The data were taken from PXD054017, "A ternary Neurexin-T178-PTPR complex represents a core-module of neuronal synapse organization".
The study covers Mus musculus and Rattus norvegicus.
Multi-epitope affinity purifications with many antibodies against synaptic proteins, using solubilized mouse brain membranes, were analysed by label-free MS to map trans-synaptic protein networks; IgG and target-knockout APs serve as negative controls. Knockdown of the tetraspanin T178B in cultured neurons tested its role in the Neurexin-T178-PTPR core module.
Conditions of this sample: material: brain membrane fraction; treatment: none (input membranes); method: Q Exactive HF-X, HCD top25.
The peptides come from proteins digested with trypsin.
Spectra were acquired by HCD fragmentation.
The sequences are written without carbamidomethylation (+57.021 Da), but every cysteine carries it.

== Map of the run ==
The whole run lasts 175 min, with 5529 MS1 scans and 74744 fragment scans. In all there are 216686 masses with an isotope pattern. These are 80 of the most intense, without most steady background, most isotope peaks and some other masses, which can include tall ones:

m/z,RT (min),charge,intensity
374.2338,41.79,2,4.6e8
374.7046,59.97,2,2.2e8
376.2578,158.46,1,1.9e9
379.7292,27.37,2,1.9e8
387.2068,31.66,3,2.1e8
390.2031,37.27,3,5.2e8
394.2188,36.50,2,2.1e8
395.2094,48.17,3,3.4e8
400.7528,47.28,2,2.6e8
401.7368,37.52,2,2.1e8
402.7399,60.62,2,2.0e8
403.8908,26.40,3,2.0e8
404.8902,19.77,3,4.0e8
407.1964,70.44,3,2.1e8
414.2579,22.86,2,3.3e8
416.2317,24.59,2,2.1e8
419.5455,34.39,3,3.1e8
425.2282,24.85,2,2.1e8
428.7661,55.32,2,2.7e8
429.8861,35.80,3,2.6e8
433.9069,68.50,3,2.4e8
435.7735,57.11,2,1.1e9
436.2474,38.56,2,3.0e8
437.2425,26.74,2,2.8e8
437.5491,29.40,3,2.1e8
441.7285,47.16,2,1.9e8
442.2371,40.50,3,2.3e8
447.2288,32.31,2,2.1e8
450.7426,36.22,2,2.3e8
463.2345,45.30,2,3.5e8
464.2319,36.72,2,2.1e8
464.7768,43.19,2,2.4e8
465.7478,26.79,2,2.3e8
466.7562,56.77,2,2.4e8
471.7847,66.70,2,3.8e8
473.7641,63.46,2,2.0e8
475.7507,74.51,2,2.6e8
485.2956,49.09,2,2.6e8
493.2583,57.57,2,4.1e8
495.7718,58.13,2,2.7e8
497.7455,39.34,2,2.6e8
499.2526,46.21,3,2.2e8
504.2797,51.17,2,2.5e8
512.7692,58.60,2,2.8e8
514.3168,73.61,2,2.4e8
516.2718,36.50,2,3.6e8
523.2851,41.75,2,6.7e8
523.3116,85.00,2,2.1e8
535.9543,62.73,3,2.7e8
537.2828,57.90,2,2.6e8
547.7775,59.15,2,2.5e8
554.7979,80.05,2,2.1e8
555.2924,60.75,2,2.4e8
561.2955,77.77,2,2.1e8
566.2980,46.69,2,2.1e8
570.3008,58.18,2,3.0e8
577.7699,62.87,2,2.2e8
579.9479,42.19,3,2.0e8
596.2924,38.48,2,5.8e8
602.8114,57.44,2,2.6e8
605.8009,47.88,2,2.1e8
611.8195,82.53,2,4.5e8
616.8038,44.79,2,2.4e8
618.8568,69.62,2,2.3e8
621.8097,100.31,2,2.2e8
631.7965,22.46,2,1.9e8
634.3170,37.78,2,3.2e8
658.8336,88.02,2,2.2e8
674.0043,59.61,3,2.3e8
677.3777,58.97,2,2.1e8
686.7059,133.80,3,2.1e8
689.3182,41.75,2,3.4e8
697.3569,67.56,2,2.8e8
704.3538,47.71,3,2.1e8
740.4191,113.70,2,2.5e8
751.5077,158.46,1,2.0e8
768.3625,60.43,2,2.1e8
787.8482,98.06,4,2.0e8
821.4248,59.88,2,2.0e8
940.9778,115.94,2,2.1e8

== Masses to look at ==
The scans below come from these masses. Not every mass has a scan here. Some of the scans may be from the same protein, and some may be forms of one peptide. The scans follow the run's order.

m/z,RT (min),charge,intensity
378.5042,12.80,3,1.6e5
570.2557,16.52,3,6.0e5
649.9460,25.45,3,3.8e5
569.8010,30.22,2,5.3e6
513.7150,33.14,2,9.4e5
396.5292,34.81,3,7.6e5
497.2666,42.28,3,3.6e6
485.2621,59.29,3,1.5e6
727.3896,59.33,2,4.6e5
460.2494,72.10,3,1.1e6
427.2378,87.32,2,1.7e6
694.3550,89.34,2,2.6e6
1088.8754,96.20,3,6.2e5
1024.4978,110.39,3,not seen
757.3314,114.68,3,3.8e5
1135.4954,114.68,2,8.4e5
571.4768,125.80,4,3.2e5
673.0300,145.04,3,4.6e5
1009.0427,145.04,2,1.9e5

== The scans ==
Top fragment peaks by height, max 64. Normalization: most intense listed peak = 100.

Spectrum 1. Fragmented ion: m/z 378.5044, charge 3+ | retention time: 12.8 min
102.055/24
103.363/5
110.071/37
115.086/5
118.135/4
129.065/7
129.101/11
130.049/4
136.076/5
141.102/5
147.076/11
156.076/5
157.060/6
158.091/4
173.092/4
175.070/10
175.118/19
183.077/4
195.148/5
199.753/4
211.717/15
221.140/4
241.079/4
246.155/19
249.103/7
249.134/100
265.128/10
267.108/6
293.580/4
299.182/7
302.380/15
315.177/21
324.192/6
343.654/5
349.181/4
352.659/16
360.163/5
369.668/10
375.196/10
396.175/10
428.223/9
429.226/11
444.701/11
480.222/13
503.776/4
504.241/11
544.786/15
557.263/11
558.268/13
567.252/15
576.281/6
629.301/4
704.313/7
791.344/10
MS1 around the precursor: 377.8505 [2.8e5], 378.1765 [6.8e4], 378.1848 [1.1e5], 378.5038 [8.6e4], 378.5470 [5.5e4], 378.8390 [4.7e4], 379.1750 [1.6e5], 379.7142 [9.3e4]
Sequences that fit:
1) SSAPSHSMSSR: 0.99
Source protein: Disks large-associated protein 4 (Dlgap4, B1AZP2)
Explained peaks:
175.12: y1
349.18: y3
480.22: y4
704.31: y6
352.66: y6++
791.34: y7
396.18: y7++
444.70: y8++
175.07: b2
567.25: b6
158.09: y1-NH3
343.65: y6-H2O++
157.06: b2-H2O
147.08: a2
110.07: imm. H

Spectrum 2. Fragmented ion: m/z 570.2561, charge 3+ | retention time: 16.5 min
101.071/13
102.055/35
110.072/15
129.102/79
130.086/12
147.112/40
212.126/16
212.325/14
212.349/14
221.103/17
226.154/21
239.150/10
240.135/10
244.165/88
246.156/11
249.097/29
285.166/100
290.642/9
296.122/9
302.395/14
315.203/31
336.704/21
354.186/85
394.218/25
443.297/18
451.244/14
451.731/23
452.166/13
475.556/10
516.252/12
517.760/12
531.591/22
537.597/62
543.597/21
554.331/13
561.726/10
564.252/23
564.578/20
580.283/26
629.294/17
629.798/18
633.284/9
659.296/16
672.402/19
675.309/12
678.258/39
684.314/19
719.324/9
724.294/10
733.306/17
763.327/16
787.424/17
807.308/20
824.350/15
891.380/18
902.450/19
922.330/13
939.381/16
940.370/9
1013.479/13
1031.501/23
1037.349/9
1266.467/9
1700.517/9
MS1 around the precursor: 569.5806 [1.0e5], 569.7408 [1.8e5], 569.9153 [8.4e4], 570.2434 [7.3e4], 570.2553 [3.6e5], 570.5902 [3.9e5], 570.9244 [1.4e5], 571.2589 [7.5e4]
Sequences that fit:
1) RQS(+79.97)PEEDDTQKAPK: 0.99
Source protein: Erythrocyte membrane protein band 4.1 like 3 (Epb41l3, A0A5F8MPE1)
Explained peaks:
147.11: y1
244.17: y2
315.20: y3
443.30: y4
672.40: y6
336.70: y6++
787.42: y7
394.22: y7++
902.45: y8
451.73: y8++
1031.50: y9
516.25: y9++
629.29: y11++
285.17: b2
452.17: b3
678.26: b5
807.31: b6
922.33: b7
1037.35: b8
1266.47: b10
733.31: b12++
129.10: y1-H2O
130.09: y1-NH3
226.15: y2-H2O
554.33: y5-NH3
1013.48: y9-H2O
354.19: b3-H3PO4
451.24: b4-H3PO4
580.28: b5-H3PO4
290.64: b5-H3PO4++
824.35: b7-H3PO4
939.38: b8-H3PO4
684.31: b12-H3PO4++
724.29: b12-H2O++
537.60: precursor-H3PO4+++
564.25: precursor-H2O+++
564.58: precursor-NH3+++
101.07: imm. Q
102.06: imm. E
629.80: y11++ 13C
940.37: b8-H3PO4 13C

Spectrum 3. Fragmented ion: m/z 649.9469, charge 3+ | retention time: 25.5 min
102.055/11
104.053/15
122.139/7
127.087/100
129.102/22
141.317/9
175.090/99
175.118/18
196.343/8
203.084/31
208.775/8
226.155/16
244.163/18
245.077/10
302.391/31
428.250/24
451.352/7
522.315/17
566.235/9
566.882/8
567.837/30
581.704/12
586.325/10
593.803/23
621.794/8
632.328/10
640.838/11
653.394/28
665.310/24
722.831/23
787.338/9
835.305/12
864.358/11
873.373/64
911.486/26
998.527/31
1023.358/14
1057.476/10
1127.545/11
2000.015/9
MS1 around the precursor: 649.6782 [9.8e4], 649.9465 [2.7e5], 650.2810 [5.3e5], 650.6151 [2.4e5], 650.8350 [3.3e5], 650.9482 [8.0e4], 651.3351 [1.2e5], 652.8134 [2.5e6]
Sequences that fit:
1) AMGDEDSDESGGGSPKPSPK: 0.99
Source protein: Disks large-associated protein 4 (Dlgap4, B1AZP2)
Explained peaks:
244.16: y2
428.25: y4
653.39: y6
911.49: y10
998.53: y11
1127.55: y12
621.79: y13++
665.31: y14++
722.83: y15++
787.34: y16++
873.37: y18++
203.08: b2
129.10: y1-H2O
226.16: y2-H2O
864.36: y18-H2O++
175.09: a2
245.08: int. DE
102.06: imm. E
104.05: imm. M

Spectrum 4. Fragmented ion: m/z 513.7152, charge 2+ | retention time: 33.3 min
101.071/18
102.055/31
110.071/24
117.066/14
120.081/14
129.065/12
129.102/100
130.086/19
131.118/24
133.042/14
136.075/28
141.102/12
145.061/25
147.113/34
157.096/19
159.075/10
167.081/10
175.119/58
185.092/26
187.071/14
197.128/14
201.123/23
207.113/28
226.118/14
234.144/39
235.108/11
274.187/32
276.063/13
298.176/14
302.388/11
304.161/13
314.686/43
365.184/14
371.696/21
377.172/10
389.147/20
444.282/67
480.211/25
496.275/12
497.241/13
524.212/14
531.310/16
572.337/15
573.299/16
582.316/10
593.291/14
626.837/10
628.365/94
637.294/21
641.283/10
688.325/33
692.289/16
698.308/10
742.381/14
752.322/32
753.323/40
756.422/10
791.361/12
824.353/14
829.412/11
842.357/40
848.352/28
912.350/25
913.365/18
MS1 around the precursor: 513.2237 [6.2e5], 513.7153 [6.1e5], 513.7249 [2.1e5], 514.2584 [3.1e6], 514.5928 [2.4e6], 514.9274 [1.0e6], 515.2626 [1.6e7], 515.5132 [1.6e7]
Sequences that fit:
1) SGECIDMSK: 0.99
Source protein: Very low-density lipoprotein receptor (Vldlr, P98156)
Explained peaks:
147.11: y1
234.14: y2
365.18: y3
480.21: y4
593.29: y5
753.32: y6
145.06: b2
129.10: y1-H2O
130.09: y1-NH3
117.07: a2
102.06: imm. E
133.04: imm. C(cam)

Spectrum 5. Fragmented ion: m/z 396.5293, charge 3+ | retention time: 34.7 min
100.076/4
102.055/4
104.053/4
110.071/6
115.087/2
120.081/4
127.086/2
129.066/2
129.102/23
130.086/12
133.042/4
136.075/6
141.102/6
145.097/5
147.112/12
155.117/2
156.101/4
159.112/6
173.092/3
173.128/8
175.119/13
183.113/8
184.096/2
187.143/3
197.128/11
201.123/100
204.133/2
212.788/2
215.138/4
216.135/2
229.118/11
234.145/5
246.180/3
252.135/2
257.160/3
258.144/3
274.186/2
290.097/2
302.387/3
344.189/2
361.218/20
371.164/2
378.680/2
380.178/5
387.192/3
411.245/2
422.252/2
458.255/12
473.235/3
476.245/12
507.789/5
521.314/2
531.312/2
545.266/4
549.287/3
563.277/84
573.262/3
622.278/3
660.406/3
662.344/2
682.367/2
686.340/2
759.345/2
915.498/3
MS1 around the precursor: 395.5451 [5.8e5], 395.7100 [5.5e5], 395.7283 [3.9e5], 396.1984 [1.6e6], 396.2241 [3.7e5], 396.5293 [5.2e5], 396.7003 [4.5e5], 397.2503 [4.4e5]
Sequences that fit: unknown

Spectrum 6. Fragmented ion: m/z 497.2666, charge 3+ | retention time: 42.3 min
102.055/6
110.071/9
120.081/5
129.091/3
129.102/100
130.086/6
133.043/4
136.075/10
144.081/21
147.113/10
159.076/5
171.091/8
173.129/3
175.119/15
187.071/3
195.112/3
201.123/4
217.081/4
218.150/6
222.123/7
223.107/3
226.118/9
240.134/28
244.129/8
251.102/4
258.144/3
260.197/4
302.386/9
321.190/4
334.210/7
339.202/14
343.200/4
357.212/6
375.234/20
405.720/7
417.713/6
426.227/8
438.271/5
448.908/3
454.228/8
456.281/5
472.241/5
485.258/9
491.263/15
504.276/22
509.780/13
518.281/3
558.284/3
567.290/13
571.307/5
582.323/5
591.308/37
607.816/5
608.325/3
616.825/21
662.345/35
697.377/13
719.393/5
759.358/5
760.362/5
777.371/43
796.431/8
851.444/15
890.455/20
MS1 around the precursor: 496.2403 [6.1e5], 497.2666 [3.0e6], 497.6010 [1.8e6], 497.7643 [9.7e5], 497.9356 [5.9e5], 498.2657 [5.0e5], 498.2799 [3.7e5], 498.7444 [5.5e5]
Sequences that fit:
1) EKVDKLDASESLR: 0.99
Source protein: Clathrin heavy chain (Cltc, A0A8I6AGZ0, Rattus norvegicus)
Explained peaks:
175.12: y1
375.23: y3
504.28: y4
591.31: y5
662.35: y6
777.37: y7
890.46: y8
509.78: y9++
567.29: y10++
616.83: y11++
258.14: b2
357.21: b3
472.24: b4
558.28: b10++
244.13: y4-NH3++
759.36: y7-H2O
607.82: y11-H2O++
240.13: b2-H2O
339.20: b3-H2O
454.23: b4-H2O
582.32: b5-H2O
405.72: b7-H2O++
102.06: a1
491.26: precursor-H2O+++
159.08: int. AS
173.13: int. SL-CO
187.07: int. DA
201.12: int. SL
217.08: int. SE
343.20: int. KVD
456.28: int. VDKL
608.33: y11-H2O++ 13C

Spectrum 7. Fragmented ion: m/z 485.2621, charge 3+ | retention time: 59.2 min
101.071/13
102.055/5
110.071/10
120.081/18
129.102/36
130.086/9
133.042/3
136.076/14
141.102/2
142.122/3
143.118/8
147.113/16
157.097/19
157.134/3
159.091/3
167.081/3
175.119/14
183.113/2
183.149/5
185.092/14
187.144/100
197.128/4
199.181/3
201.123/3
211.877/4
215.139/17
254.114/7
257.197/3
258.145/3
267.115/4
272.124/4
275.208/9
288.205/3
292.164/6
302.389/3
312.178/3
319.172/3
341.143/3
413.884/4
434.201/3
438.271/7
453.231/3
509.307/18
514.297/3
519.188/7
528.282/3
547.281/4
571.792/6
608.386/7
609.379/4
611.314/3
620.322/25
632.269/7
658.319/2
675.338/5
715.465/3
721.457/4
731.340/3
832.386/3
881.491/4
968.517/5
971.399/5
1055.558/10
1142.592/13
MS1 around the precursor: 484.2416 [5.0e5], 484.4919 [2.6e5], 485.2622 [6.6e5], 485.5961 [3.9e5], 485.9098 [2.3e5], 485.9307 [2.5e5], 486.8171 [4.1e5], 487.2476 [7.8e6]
Sequences that fit:
1) TLPSSSCLVAYKK: 0.99
Source protein: Disks large-associated protein 4 (Dlgap4, B1AZP2)
Explained peaks:
147.11: y1
275.21: y2
438.27: y3
509.31: y4
721.46: y6
881.49: y7
968.52: y8
1055.56: y9
528.28: y9++
1142.59: y10
571.79: y10++
620.32: y11++
413.88: y11+++
215.14: b2
129.10: y1-H2O
130.09: y1-NH3
257.20: y2-H2O
611.31: y11-H2O++
197.13: b2-H2O
187.14: a2
157.10: int. PS-CO
167.08: int. PS-H2O
185.09: int. PS
254.11: int. PSS-H2O
272.12: int. PSS
292.16: int. YK
519.19: int. PSSSC
632.27: int. PSSSCL
133.04: imm. C(cam)
136.08: imm. Y

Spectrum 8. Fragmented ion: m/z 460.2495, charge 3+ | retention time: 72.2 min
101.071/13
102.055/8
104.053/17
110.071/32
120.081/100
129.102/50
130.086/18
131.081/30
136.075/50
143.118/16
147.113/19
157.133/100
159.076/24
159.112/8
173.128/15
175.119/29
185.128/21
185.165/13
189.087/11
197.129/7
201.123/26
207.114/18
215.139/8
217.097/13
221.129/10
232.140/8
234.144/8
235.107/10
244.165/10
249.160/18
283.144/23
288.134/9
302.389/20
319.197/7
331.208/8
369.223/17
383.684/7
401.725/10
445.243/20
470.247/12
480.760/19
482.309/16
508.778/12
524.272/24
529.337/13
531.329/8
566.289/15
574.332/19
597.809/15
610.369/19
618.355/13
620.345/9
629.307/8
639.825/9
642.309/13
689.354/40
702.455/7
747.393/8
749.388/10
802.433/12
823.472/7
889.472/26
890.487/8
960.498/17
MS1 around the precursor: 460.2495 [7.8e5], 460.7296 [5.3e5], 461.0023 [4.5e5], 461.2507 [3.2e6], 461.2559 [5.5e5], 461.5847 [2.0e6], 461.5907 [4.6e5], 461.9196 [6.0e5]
Sequences that fit:
1) AIFSASIDDKVGR: 0.99
Source protein: Very low-density lipoprotein receptor (Vldlr, P98156)
Explained peaks:
175.12: y1
232.14: y2
331.21: y3
574.33: y5
689.35: y6
802.43: y7
401.73: y7++
889.47: y8
445.24: y8++
960.50: y9
480.76: y9++
524.27: y10++
597.81: y11++
185.13: b2
157.13: a2
120.08: imm. F
890.49: y8 13C

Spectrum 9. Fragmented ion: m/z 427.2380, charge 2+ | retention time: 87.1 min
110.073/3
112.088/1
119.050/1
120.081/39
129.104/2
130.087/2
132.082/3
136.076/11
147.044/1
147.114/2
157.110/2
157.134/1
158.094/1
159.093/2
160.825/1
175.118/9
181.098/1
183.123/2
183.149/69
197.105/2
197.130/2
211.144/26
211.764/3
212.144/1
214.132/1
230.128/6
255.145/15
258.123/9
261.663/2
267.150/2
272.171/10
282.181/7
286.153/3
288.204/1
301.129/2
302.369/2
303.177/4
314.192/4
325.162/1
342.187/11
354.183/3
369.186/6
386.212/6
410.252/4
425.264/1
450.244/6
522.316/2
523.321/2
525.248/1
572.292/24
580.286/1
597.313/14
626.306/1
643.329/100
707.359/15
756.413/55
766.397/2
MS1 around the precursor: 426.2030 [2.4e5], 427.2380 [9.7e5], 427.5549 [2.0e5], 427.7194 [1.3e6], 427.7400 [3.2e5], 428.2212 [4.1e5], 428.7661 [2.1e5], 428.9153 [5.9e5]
Sequences that fit: no peptide assigned

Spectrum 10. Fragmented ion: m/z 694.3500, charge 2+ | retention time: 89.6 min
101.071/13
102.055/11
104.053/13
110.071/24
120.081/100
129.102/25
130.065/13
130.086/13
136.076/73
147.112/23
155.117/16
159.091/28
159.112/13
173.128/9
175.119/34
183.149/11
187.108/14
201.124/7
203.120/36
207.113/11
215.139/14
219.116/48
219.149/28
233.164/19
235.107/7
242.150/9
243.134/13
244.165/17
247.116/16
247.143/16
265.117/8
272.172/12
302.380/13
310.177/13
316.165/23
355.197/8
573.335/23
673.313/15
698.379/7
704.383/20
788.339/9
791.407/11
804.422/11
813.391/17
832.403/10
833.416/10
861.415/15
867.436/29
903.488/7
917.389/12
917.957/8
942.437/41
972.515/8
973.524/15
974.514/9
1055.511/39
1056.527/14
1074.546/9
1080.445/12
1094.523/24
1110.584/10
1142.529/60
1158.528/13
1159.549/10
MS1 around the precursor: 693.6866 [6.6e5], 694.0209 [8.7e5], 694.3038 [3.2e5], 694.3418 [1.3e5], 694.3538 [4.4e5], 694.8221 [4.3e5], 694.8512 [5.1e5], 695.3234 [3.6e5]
Sequences that fit:
1) KDLLFSQMYDK: 0.60
2) none of these: 0.40
Source protein: VPS8 subunit of CORVET complex (Vps8, A0A8I5XWN5, Rattus norvegicus), if the peptide is right
Explained peaks:
147.11: y1
704.38: b6
129.10: y1-H2O
130.09: y1-NH3
101.07: imm. Q
104.05: imm. M
120.08: imm. F
136.08: imm. Y

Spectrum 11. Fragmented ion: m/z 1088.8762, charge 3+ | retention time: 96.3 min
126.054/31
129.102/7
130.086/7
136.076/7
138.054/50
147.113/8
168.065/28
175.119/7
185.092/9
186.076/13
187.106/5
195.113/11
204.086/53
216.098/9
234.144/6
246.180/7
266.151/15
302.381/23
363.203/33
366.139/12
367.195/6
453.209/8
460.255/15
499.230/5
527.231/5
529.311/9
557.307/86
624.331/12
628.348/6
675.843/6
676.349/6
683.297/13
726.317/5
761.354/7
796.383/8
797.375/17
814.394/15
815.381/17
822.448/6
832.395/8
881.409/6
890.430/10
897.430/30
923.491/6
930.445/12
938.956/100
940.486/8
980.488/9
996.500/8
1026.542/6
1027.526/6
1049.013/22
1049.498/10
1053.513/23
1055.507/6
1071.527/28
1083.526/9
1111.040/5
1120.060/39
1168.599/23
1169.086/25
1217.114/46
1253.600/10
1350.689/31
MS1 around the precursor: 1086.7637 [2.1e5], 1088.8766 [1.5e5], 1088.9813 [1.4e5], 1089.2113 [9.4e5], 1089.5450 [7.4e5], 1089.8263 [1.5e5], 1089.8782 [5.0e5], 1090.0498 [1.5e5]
Sequences that fit:
1) NTTTELTAPPPPPAPPATCPSLGVGTDTNYVK: 0.99
Source protein: Disks large-associated protein 4 (Dlgap4, B1AZP2)
Explained peaks:
147.11: y1
246.18: y2
624.33: y5
897.43: y8
996.50: y9
1053.51: y10
1253.60: y12
1350.69: y13
675.84: y13++
890.43: y17++
938.96: y18++
1071.53: y21++
1120.06: y22++
1168.60: y23++
1217.11: y24++
216.10: b2
761.35: b7
832.40: b8
129.10: y1-H2O
130.09: y1-NH3
797.38: y15-H2O++
881.41: y17-H2O++
930.45: y18-NH3++
1111.04: y22-H2O++
814.39: b8-H2O
815.38: b8-NH3
185.09: int. PS
195.11: int. PP
266.15: int. APP
363.20: int. APPP
367.20: int. TAPP
460.26: int. PPPPA
527.23: int. PPATC
557.31: int. PPPPPA
136.08: imm. Y
676.35: y13++ 13C
1169.09: y23++ 13C

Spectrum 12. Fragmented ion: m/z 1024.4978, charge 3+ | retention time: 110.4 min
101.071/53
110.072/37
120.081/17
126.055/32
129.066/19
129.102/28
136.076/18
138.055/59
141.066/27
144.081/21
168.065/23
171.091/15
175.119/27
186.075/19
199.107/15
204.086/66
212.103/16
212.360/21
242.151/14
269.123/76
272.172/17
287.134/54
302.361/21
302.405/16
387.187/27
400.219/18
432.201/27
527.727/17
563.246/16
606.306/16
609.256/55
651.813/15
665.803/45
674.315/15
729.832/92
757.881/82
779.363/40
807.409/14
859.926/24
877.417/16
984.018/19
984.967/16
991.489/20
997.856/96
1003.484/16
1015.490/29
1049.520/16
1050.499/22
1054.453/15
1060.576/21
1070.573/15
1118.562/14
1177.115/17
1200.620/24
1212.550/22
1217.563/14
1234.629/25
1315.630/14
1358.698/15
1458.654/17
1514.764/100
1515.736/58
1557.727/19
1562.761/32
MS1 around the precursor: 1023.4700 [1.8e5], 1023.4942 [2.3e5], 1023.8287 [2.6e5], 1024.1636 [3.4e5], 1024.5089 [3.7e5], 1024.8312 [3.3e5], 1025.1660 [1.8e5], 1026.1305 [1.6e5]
Sequences that fit:
1) SCHQGLAYHYLQVPGGGGEWSTTLLSPR: 0.90
Source protein: Disks large-associated protein 4 (Dlgap4, B1AZP2)
Explained peaks:
175.12: y1
272.17: y2
1060.58: y9
1514.76: y15
757.88: y15++
807.41: y16++
1054.45: b9
527.73: b9++
609.26: b10++
665.80: b11++
1458.65: b12
729.83: b12++
1557.73: b13
779.36: b13++
212.10: int. PGG
242.15: int. GLA
269.12: int. PGGG
101.07: imm. Q
110.07: imm. H
136.08: imm. Y

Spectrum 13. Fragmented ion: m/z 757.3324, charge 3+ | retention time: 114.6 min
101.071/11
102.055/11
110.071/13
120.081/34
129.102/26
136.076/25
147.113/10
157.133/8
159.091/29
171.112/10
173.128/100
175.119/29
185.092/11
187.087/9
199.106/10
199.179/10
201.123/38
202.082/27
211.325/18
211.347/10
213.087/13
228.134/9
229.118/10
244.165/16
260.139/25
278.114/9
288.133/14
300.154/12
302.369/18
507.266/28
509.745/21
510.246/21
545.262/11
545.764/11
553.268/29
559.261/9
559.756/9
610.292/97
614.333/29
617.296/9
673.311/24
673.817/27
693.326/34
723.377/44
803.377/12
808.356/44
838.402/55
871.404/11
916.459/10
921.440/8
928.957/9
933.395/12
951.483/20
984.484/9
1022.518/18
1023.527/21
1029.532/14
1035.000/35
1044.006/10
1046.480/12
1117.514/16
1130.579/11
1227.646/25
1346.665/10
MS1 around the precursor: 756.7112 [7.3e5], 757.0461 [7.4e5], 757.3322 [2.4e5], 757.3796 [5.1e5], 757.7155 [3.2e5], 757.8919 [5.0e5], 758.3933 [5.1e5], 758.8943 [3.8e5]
Sequences that fit:
1) SNISGWWSSDDNLDGEGGAFR: 0.90
Source protein: Disks large-associated protein 4 (Dlgap4, B1AZP2)
Explained peaks:
175.12: y1
507.27: y5
693.33: y7
808.36: y8
921.44: y9
202.08: b2
102.06: imm. E
120.08: imm. F
159.09: imm. W

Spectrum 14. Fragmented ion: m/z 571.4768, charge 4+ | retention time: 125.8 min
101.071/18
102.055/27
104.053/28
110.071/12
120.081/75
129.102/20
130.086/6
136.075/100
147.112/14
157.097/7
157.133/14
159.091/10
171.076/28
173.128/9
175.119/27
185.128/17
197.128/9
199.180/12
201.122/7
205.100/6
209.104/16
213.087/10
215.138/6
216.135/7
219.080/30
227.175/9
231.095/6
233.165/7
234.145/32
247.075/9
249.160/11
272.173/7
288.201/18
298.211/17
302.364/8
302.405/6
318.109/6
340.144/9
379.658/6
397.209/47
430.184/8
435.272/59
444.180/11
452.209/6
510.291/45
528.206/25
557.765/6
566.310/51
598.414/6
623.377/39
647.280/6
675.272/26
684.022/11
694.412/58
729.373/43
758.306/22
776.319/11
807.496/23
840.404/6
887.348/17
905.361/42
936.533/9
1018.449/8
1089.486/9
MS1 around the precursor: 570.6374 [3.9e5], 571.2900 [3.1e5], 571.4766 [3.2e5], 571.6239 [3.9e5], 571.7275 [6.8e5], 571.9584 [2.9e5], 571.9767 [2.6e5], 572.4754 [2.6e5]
Sequences that fit:
1) AGCECLNESDEHGFDNCLR: 0.60
2) none of these: 0.40
Source protein: Thioredoxin-like protein 1 (Txnl1, Q8CDN6), if the peptide is right
Explained peaks:
175.12: y1
288.20: y2
1018.45: y8
340.14: y8+++
675.27: y11++
101.07: a2
102.06: imm. E
110.07: imm. H
120.08: imm. F

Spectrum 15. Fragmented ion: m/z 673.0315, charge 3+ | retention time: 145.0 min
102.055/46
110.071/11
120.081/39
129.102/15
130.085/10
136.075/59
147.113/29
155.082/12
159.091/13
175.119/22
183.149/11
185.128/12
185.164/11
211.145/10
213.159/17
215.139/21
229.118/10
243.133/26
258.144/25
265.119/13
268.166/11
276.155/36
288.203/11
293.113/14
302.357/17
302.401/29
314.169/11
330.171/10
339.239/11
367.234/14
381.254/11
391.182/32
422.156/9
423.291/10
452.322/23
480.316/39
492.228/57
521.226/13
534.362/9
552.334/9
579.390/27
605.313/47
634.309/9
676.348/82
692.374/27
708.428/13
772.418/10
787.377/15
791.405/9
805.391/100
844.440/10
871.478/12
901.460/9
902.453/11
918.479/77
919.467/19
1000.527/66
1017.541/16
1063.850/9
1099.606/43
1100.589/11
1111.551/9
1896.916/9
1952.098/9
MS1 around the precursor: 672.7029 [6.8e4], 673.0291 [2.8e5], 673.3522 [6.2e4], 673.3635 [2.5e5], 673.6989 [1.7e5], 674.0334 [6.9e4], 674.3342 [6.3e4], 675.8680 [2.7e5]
Sequences that fit:
1) VGPLLVEYEVLEALTDEK: 0.99
Source protein: Erythrocyte membrane protein band 4.1 like 3 (Epb41l3, A0A5F8MPE1)
Explained peaks:
147.11: y1
276.16: y2
391.18: y3
492.23: y4
605.31: y5
676.35: y6
805.39: y7
918.48: y8
1017.54: y9
367.23: b4
480.32: b5
579.39: b6
708.43: b7
1000.53: b9
1099.61: b10
130.09: y1-NH3
258.14: y2-H2O
787.38: y7-H2O
901.46: y8-NH3
129.10: a2
339.24: a4
452.32: a5
155.08: int. GP
183.15: int. PL-CO
185.13: int. AL
185.16: int. LV-CO
211.15: int. PL
213.16: int. LV
215.14: int. LT
229.12: int. VE
243.13: int. LE
265.12: int. EY-CO
268.17: int. GPL
293.11: int. EY
314.17: int. LEA
381.25: int. GPLL
422.16: int. EYE
423.29: int. PLLV
521.23: int. VEYE
552.33: int. PLLVE
102.06: imm. E
136.08: imm. Y
902.45: y8-NH3 13C

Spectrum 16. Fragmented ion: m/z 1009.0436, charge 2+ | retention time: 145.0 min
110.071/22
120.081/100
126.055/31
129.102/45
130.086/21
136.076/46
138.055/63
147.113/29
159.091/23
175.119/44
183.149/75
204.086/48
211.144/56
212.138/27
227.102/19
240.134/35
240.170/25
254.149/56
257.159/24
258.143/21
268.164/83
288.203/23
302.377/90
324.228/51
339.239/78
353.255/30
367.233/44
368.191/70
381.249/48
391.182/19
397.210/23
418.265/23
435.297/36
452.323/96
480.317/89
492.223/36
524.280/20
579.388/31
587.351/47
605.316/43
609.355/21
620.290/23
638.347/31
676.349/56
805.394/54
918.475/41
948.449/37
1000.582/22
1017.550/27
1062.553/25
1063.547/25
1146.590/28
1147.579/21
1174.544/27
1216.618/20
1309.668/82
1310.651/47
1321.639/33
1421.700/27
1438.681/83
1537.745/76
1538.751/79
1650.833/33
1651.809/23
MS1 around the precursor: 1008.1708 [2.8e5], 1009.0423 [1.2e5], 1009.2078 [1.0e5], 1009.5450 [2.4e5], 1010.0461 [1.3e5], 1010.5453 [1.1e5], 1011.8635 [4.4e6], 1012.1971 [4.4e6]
The same neutral mass as scan 15, in a different charge state and at about the same time. Shared peaks include that scan's y1, y3, y4, y5, y6, y7, y8 and y9.
Sequences that fit:
1) VGPLLVEYEVLEALTDEK: 0.99
Source protein: Erythrocyte membrane protein band 4.1 like 3 (Epb41l3, A0A5F8MPE1)
Explained peaks:
147.11: y1
391.18: y3
492.22: y4
605.32: y5
676.35: y6
805.39: y7
918.48: y8
1017.55: y9
1146.59: y10
1309.67: y11
1438.68: y12
1537.75: y13
1650.83: y14
254.15: b3
367.23: b4
480.32: b5
579.39: b6
130.09: y1-NH3
258.14: y2-H2O
129.10: a2
339.24: a4
452.32: a5
268.16: int. GPL
324.23: int. PLL
381.25: int. GPLL
136.08: imm. Y
1147.58: y10 13C
1310.65: y11 13C
1538.75: y13 13C
1651.81: y14 13C

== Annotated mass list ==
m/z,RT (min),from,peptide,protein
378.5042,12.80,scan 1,SSAPSHSMSSR,Dlgap4
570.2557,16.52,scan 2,RQS(+79.97)PEEDDTQKAPK,Epb41l3
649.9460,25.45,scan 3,AMGDEDSDESGGGSPKPSPK,Dlgap4
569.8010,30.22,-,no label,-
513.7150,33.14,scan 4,SGECIDMSK,Vldlr
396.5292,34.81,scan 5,no label,-
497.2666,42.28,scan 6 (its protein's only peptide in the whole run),EKVDKLDASESLR,Cltc (rests on one peptide)
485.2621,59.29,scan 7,TLPSSSCLVAYKK,Dlgap4
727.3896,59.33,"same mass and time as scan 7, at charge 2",TLPSSSCLVAYKK,Dlgap4
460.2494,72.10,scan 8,AIFSASIDDKVGR,Vldlr
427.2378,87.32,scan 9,no label,-
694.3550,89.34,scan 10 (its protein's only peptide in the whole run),KDLLFSQMYDK (uncertain),"Vps8, if the peptide is right (rests on one peptide)"
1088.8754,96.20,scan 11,NTTTELTAPPPPPAPPATCPSLGVGTDTNYVK,Dlgap4
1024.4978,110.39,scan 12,SCHQGLAYHYLQVPGGGGEWSTTLLSPR,Dlgap4
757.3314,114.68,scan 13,SNISGWWSSDDNLDGEGGAFR,Dlgap4
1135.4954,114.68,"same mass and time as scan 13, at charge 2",SNISGWWSSDDNLDGEGGAFR,Dlgap4
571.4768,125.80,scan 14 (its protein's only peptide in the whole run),AGCECLNESDEHGFDNCLR (uncertain),"Txnl1, if the peptide is right (rests on one peptide)"
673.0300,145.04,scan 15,VGPLLVEYEVLEALTDEK,Epb41l3
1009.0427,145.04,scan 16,VGPLLVEYEVLEALTDEK,Epb41l3

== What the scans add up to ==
- Scans 1, 3, 7, 11, 12 and 13: 6 peptides of Disks large-associated protein 4 (Dlgap4, B1AZP2). These scans cover residues 199-219, 258-289, 321-348, 371-390, 547-559 and 701-711 of its 992 residues.
- Scans 2, 15 and 16: 2 peptides of Erythrocyte membrane protein band 4.1 like 3 (Epb41l3, A0A5F8MPE1). These scans cover residues 624-641 and 669-682 of its 1052 residues.
- Scans 4 and 8: 2 peptides of Very low-density lipoprotein receptor (Vldlr, P98156). These scans cover residues 328-336 and 492-504 of its 873 residues.